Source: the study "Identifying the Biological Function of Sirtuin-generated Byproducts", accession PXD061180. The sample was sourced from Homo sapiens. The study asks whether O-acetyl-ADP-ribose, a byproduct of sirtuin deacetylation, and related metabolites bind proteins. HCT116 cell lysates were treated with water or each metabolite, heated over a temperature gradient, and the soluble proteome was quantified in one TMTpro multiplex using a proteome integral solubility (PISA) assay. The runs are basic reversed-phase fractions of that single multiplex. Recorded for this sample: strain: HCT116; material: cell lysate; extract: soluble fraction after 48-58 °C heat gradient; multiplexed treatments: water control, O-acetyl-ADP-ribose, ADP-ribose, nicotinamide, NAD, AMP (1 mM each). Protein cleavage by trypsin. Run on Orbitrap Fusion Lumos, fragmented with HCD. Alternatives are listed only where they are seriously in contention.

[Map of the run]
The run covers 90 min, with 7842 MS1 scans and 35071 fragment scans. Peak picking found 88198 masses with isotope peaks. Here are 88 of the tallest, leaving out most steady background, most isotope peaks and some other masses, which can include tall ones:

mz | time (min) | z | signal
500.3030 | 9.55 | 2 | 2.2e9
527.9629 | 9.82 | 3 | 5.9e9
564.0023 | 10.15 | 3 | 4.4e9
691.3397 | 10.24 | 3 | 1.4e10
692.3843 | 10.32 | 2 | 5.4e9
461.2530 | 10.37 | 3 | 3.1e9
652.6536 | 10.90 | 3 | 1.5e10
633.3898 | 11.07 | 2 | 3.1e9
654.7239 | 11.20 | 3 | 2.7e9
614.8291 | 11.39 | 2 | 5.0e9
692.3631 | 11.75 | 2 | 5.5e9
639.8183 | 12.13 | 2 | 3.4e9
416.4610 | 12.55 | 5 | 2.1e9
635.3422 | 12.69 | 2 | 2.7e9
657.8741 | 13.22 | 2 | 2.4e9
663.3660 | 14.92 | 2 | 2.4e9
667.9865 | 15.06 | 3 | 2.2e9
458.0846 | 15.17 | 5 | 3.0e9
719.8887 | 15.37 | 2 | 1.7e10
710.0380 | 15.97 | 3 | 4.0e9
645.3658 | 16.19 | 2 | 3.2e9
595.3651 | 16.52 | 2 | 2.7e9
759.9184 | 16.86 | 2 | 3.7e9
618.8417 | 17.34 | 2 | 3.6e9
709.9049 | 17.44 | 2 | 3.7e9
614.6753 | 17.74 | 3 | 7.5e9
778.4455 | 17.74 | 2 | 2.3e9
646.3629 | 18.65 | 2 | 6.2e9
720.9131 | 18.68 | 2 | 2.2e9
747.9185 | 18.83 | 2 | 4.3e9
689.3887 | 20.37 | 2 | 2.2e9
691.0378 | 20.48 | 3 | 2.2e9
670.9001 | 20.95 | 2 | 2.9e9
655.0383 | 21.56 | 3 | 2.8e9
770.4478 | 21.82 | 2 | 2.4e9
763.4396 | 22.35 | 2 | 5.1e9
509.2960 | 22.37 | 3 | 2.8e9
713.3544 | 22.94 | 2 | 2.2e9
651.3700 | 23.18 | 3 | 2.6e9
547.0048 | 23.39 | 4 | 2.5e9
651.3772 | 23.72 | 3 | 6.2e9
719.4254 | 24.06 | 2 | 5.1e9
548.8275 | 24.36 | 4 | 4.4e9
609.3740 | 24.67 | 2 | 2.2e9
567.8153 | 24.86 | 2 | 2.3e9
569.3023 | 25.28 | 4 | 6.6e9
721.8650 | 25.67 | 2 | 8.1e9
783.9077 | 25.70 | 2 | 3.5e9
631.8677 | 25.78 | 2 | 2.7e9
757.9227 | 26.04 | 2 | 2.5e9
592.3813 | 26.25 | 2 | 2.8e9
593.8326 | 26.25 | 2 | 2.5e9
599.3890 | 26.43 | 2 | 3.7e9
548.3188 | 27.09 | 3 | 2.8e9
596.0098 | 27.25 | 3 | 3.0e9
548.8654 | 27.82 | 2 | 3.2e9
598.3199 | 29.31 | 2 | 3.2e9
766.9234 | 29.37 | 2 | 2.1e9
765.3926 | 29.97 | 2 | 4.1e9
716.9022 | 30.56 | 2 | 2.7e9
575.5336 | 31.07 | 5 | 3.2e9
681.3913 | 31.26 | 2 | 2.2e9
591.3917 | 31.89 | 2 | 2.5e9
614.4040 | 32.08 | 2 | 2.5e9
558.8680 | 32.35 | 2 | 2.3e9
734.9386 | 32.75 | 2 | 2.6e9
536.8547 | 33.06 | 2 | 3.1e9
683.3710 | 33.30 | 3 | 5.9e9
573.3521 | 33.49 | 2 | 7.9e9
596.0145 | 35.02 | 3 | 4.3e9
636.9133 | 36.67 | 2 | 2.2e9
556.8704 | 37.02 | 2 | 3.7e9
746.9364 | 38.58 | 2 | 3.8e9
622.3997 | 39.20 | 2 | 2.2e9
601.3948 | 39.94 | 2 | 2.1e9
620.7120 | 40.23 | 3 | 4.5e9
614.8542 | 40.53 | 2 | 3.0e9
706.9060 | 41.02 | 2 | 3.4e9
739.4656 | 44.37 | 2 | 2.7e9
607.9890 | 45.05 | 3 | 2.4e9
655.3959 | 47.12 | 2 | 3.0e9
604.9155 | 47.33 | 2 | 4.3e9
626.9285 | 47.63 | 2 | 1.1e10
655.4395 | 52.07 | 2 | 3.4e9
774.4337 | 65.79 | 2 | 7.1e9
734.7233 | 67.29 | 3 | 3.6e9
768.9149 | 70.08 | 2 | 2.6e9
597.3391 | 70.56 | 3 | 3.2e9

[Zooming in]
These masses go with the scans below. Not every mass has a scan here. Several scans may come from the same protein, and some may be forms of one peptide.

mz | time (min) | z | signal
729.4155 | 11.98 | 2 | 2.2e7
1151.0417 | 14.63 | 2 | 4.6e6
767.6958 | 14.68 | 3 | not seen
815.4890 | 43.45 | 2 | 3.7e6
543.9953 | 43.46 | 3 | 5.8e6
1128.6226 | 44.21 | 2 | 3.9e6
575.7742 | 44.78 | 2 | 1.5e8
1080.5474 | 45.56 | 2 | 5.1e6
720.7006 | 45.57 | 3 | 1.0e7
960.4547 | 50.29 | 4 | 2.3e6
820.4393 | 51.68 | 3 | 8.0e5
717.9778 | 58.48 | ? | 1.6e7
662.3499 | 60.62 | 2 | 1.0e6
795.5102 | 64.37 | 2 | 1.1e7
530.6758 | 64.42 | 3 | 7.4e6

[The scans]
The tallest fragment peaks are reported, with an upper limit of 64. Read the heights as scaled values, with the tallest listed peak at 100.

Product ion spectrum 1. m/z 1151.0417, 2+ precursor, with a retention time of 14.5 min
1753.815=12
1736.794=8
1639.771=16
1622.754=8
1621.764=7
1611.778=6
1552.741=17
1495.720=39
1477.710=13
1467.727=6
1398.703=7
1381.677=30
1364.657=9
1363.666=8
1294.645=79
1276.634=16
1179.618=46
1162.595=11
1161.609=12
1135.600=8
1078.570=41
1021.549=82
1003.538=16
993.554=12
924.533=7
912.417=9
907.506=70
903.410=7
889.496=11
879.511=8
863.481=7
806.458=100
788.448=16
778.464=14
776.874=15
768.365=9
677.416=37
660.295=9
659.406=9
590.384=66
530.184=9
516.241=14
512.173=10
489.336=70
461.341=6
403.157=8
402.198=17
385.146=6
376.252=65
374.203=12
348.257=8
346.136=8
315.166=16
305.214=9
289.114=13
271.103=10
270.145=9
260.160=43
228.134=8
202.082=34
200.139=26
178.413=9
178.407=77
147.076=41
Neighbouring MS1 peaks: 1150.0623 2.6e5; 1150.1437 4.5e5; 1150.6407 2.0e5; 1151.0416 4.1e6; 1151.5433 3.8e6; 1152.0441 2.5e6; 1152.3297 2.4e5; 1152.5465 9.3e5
Matched peaks: y1 (147.076), y2 (260.160), y3 (374.203), b1 (376.252), b2 (489.336), b3 (590.384), b4 (677.416), b5 (806.458), b6 (907.506), b7 (1021.549), b8 (1078.570), b9 (1179.618), b10 (1294.645), b11 (1381.677), b12 (1495.720), b13 (1552.741), b14 (1639.771), b15 (1753.815), b4-18 (659.406), b5-18 (788.448), b6-18 (889.496), b7-18 (1003.538), b9-18 (1161.609), b9-17 (1162.595), b10-18 (1276.634), b11-18 (1363.666), b11-17 (1364.657), b12-18 (1477.710), b14-18 (1621.764), b14-17 (1622.754), b15-17 (1736.794), a1 (348.257), a2 (461.341), a5 (778.464), a6 (879.511), a7 (993.554), a12 (1467.727), a14 (1611.778), internal NI-28 (200.139), internal SN (202.082), internal NI (228.134), internal SNS-18 (271.103), internal SNS (289.114), internal SNI (315.166), internal SNGS (346.136), internal SSNI (402.198), internal NSSN (403.157), tag ion (305.214)
Putative IDs:
1) (+304.21)-ALTSETNGTDSNGSNSSNIQ [confident, 99%]
From: Protein phosphatase 3 catalytic subunit alpha (PPP3CA, Q08209)

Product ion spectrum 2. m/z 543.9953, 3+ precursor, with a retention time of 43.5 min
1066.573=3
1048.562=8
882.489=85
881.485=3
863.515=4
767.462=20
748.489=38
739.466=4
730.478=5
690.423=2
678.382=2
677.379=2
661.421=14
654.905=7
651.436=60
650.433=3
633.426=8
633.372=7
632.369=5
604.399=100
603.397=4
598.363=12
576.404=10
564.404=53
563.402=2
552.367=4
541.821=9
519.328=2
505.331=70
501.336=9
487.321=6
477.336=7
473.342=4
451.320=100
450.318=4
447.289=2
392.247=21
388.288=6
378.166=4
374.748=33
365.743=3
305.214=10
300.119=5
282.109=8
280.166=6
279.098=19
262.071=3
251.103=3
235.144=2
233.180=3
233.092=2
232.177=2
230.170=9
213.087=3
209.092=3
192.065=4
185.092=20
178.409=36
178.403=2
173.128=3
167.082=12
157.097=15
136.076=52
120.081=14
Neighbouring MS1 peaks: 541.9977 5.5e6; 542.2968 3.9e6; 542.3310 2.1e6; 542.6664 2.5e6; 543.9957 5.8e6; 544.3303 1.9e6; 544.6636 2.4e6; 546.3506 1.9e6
Matched peaks: y1 (451.320), y2 (564.404), y3 (651.436), y4 (748.489), y4(2+) (374.748), y5 (863.515), b1 (392.247), b2 (505.331), b3 (604.399), b4 (767.462), b5 (882.489), b7 (1066.573), y3-18 (633.426), y4-18 (730.478), y4-18(2+) (365.743), b2-18 (487.321), b7-18 (1048.562), a2 (477.336), a3 (576.404), a4 (739.466), internal PS-28 (157.097), internal PS-18 (167.082), internal PS (185.092), internal DP (213.087), internal YD-28 (251.103), internal YD (279.098), internal DPS-18 (282.109), internal DPS (300.119), internal VYD (378.166), imm. Y (136.076), tag ion (305.214)
Putative IDs:
1) (+304.21)-SLVYDPSLK(+304.21) [confident, 99%]
From: Metastasis-associated protein MTA3 (MTA3, Q9BTC8)

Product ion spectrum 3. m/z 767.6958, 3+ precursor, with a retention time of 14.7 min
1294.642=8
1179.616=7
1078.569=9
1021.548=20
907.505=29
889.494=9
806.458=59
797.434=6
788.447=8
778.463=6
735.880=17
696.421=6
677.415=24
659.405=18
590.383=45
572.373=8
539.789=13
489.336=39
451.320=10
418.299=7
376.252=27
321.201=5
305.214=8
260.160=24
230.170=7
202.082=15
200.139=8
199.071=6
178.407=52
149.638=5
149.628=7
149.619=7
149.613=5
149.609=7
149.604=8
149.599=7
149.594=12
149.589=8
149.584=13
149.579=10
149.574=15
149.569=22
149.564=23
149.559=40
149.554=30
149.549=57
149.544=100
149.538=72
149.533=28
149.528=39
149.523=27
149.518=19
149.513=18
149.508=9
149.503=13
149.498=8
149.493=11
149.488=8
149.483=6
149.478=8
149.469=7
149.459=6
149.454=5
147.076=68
The same neutral mass as scan 1, in a different charge state and at about the same time. Recurring here: that scan's b5, b6, b7, b8, b9, b10, y1 and y2.
Matched peaks: y1 (147.076), y2 (260.160), b1 (376.252), b2 (489.336), b3 (590.383), b4 (677.415), b5 (806.458), b6 (907.505), b7 (1021.548), b8 (1078.569), b9 (1179.616), b10 (1294.642), b3-18 (572.373), b4-18 (659.405), b5-18 (788.447), b6-18 (889.494), a5 (778.463), tag ion (305.214)
Putative IDs:
1) (+304.21)-ALTSETNGTDSNGSNSSNIQ [confident, 99%]
From: Protein phosphatase 3 catalytic subunit alpha (PPP3CA, Q08209)

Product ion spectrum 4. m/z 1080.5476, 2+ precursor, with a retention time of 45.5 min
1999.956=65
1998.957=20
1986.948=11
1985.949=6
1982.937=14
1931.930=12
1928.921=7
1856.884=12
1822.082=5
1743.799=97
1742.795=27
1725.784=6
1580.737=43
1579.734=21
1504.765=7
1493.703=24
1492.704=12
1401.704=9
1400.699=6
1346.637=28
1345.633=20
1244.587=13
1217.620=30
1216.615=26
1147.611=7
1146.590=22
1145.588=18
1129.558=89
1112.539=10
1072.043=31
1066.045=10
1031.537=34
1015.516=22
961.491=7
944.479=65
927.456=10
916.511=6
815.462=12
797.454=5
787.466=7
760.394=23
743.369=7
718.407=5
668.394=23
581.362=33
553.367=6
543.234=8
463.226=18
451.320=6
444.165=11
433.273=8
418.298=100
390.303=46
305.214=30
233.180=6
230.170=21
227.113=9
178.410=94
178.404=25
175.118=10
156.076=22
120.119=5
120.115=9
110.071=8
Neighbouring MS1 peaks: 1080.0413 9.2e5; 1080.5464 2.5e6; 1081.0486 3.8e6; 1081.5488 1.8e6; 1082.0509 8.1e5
Matched peaks: y1 (175.118), y5 (463.226), y8 (760.394), y10 (944.479), y11 (1015.516), y12 (1129.558), y13 (1244.587), y14 (1345.633), y15 (1492.704), y16 (1579.734), y17 (1742.795), b1 (418.298), b2 (581.362), b3 (668.394), b4 (815.462), b5 (916.511), b6 (1031.537), b7 (1145.588), b8 (1216.615), b10 (1400.699), y8-17 (743.369), y10-17 (927.456), y12-17 (1112.539), y17-17 (1725.784), b4-18 (797.454), a1 (390.303), a2 (553.367), a4 (787.466), parent-17(2+) (1072.043), tag ion (305.214), b7 M+1 (1146.590), b8 M+1 (1217.620), y14 M+1 (1346.637), b10 M+1 (1401.704)
Putative IDs:
1) (+304.21)-IYSFTDNAPSPSIGGSSR [confident, 99%]
From: Zinc finger protein 609 (ZNF609, O15014)

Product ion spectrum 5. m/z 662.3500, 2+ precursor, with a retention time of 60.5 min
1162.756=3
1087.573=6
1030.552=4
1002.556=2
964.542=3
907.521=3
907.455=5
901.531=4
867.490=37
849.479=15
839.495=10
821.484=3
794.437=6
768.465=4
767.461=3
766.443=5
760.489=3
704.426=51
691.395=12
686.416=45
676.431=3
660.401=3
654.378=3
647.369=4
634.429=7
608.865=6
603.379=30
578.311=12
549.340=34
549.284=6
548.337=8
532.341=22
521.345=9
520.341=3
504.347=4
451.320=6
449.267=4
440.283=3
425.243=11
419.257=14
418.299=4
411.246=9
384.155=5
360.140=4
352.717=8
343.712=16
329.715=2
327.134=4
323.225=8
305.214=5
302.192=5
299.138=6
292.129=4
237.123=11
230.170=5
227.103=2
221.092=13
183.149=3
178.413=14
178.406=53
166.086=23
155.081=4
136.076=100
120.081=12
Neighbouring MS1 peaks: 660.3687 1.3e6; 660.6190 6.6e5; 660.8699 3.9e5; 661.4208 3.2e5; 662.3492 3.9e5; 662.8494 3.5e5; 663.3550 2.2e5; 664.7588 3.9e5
Matched peaks: y1 (166.086), y2 (237.123), b1 (419.257), b2 (532.341), b3 (603.379), b4 (704.426), b5 (867.490), b6 (1030.552), b7 (1087.573), b4-18 (686.416), b5-18 (849.479), a2 (504.347), a4 (676.431), a5 (839.495), a6 (1002.556), internal YG (221.092), internal YGA (292.129), internal YY-28 (299.138), internal YY (327.134), internal YYG (384.155), imm. F (120.081), imm. Y (136.076), tag ion (305.214)
Putative IDs:
1) (+304.21)-NIATYYGAF [confident, 99%]
From: TRAF2 and NCK-interacting protein kinase (TNIK, Q9UKE5) (or a close relative)

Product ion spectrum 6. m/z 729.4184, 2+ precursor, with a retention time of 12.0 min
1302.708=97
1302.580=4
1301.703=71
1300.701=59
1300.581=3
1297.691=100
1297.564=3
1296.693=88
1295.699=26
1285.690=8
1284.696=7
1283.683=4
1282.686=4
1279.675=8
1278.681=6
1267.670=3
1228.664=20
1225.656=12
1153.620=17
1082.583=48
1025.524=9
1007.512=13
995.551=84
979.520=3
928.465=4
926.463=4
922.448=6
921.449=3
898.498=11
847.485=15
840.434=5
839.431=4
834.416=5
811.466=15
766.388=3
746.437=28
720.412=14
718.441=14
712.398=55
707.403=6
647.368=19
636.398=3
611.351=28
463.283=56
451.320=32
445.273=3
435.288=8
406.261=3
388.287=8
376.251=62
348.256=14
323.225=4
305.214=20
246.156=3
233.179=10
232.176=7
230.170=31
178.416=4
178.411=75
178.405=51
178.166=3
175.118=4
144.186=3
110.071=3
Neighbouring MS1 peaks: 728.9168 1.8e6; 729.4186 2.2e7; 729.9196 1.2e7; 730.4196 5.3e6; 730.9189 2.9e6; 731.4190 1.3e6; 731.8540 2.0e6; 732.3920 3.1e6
Matched peaks: y1 (451.320), y2 (611.351), y3 (712.398), y4 (811.466), y5 (898.498), y6 (995.551), y7 (1082.583), b1 (376.251), b2 (463.283), b4 (647.368), b5 (746.437), b6 (847.485), b7 (1007.512), b2-18 (445.273), a1 (348.256), a2 (435.288), a5 (718.441), a7 (979.520), parent-18(2+) (720.412), tag ion (305.214)
Putative IDs:
1) (+304.21)-ASPSVTC(+57.02)K(+304.21) [confident, 99%]
From: Zinc finger protein 609 (ZNF609, O15014)

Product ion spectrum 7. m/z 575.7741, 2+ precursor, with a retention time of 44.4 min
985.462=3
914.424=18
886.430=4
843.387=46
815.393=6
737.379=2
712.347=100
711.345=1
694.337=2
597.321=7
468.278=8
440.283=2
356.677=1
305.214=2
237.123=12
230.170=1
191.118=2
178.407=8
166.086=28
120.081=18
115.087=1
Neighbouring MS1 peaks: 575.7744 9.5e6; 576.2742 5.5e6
Matched peaks: none made
Putative IDs: unknown

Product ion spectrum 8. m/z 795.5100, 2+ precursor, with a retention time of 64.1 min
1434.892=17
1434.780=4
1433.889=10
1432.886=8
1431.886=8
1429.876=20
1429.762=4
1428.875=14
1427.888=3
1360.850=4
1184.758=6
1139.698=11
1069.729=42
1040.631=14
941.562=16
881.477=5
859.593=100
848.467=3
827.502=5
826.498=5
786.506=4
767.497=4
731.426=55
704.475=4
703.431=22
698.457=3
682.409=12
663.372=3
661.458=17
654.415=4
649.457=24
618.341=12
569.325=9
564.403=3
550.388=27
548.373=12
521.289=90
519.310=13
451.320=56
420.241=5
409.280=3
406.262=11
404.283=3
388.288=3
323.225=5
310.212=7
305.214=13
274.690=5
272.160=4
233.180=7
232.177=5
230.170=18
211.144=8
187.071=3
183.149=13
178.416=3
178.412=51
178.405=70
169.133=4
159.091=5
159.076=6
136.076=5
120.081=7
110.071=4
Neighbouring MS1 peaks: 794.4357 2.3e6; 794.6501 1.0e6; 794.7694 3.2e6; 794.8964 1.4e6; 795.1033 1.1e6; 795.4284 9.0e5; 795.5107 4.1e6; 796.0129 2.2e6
Matched peaks: y1 (451.320), y2 (550.388), y3 (649.457), y5 (859.593), y7 (1069.729), y8 (1184.758), b1 (406.262), b2 (521.289), b3 (618.341), b4 (731.426), b6 (941.562), b7 (1040.631), b8 (1139.698), a4 (703.431), parent-18(2+) (786.506), internal PI-28 (183.149), internal PI (211.144), internal PIV (310.212), internal PIVV (409.280), tag ion (305.214)
Putative IDs:
1) (+304.21)-TDPIPIVVK(+304.21) [confident, 99%]
From: G patch domain-containing protein 8 (GPATCH8, Q9UKJ3)

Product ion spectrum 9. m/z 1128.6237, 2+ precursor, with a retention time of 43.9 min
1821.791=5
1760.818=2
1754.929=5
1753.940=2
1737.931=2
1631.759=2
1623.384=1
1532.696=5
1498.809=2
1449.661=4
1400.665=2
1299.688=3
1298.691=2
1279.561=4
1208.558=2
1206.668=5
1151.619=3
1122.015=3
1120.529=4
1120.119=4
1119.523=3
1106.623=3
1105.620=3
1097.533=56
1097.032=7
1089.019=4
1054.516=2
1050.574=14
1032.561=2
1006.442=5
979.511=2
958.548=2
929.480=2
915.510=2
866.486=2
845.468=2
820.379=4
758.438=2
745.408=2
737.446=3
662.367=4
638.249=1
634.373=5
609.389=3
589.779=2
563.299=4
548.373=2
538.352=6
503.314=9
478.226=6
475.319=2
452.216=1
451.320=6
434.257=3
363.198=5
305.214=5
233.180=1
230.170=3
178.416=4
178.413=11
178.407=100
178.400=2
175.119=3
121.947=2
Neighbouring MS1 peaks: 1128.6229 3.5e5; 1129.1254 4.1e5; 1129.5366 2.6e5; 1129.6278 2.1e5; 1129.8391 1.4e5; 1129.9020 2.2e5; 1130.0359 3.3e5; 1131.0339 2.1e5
Matched peaks: y1 (451.320), y2 (538.352), y3 (609.389), y5 (737.446), y6 (866.486), y8 (1050.574), y9 (1151.619), y10 (1298.691), y12 (1498.809), y15 (1753.940), b2 (503.314), b5 (758.438), b6 (845.468), b7 (958.548), b8 (1105.620), b9 (1206.668), y8-18 (1032.561), a2 (475.319), tag ion (305.214), b8 M+1 (1106.623)
Putative IDs:
1) (+304.21)-PTPGTSLFTPSEGAASK(+304.21) [confident, 99%]
From: Zinc finger protein 609 (ZNF609, O15014)

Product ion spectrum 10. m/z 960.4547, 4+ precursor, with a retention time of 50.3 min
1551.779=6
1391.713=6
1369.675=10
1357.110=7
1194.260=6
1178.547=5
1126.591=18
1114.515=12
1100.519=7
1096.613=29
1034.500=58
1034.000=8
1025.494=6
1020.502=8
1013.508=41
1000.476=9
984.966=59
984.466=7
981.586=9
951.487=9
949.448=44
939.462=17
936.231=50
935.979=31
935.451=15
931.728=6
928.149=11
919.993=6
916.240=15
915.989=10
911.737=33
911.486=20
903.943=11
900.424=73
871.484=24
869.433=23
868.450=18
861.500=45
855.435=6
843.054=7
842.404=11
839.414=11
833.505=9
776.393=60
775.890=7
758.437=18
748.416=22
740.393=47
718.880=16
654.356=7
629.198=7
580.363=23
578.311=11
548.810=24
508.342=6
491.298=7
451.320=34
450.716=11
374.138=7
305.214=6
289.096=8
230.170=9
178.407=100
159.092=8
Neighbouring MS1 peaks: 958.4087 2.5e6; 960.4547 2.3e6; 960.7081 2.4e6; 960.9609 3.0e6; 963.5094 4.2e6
Matched peaks: y1 (451.320), y2 (580.363), y3 (740.393), y4 (900.424), y4(2+) (450.716), y5 (1013.508), y6 (1126.591), y9 (1369.675), b3 (981.586), b3(2+) (491.298), b4 (1096.613), b4(2+) (548.810), b6(2+) (654.356), b7(2+) (718.880), b8 (1551.779), b8(2+) (776.393), b9(2+) (869.433), b10(2+) (949.448), b11(2+) (984.966), b12(2+) (1034.500), b13(2+) (1114.515), b14(2+) (1178.547), b18(2+) (1357.110), b12-18(2+) (1025.494), internal C(+57.02)Q (289.096), imm. W (159.092), tag ion (305.214)
Putative IDs:
1) (+304.21)-K(+304.21)EDDPNEDWC(+57.02)AVC(+57.02)QNGGELLC(+57.02)C(+57.02)EK(+304.21) [confident, 99%]
From: Transcription intermediary factor 1-alpha (TRIM24, O15164)

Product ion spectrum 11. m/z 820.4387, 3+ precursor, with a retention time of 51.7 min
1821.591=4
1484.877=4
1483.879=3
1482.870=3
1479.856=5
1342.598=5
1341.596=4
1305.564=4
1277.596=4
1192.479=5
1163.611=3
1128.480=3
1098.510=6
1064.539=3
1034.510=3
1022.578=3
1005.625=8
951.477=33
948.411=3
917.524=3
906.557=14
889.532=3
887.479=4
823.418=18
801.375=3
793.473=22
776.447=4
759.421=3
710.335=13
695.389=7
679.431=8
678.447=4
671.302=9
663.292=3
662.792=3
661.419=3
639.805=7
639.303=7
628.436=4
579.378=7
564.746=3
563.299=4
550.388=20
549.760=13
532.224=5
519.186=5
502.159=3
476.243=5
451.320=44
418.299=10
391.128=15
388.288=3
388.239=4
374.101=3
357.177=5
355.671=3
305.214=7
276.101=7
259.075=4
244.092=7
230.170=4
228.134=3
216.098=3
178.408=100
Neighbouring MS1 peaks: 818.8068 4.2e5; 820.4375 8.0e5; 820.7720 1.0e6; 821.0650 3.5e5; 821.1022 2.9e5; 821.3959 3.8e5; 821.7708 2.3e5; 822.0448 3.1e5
Matched peaks: y1 (451.320), y2 (550.388), y3 (679.431), y4 (793.473), y5 (906.557), y6 (1005.625), b2 (563.299), b3 (710.335), b4 (823.418), b5 (951.477), b6 (1098.510), b8 (1341.596), y3-18 (661.419), y4-17 (776.447), y4-18(2+) (388.239), y5-17 (889.532), b4-64 (759.421), b5-64 (887.479), b6-64 (1034.510), b8-64 (1277.596), internal QDI (357.177), internal M(+15.99)QD (391.128), internal QM(+15.99)QD (519.186), tag ion (305.214), b8 M+1 (1342.598)
Putative IDs:
1) (+304.21)-EEM(+15.99)LQM(+15.99)QDIVLNEVK(+304.21) [confident, 99%]
From: DNA polymerase beta (POLB, P06746)

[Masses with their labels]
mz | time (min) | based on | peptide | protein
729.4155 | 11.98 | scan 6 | (+304.21)-ASPSVTC(+57.02)K(+304.21) | ZNF609
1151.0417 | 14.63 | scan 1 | (+304.21)-ALTSETNGTDSNGSNSSNIQ | PPP3CA
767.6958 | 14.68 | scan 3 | (+304.21)-ALTSETNGTDSNGSNSSNIQ | PPP3CA
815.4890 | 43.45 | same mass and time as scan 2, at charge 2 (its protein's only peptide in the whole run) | (+304.21)-SLVYDPSLK(+304.21) | MTA3 (rests on one peptide)
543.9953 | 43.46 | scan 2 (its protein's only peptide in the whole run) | (+304.21)-SLVYDPSLK(+304.21) | MTA3 (rests on one peptide)
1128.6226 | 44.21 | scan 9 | (+304.21)-PTPGTSLFTPSEGAASK(+304.21) | ZNF609
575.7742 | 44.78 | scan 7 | not assigned | -
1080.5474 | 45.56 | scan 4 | (+304.21)-IYSFTDNAPSPSIGGSSR | ZNF609
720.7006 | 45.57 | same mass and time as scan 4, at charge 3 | (+304.21)-IYSFTDNAPSPSIGGSSR | ZNF609
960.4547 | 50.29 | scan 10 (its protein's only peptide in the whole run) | (+304.21)-K(+304.21)EDDPNEDWC(+57.02)AVC(+57.02)QNGGELLC(+57.02)C(+57.02)EK(+304.21) | TRIM24 (rests on one peptide)
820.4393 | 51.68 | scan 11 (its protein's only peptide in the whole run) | (+304.21)-EEM(+15.99)LQM(+15.99)QDIVLNEVK(+304.21) | POLB (rests on one peptide)
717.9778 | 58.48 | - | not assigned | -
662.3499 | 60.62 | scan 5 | (+304.21)-NIATYYGAF | TNIK (or a close relative)
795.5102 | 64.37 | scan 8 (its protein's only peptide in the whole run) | (+304.21)-TDPIPIVVK(+304.21) | GPATCH8 (rests on one peptide)
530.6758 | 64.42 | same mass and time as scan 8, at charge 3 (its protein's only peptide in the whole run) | (+304.21)-TDPIPIVVK(+304.21) | GPATCH8 (rests on one peptide)

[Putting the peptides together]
- Scans 4, 6 and 9: 3 peptides of Zinc finger protein 609 (ZNF609, O15014). These scans cover residues 102-118, 795-812 and 1284-1291 of its 1411 residues.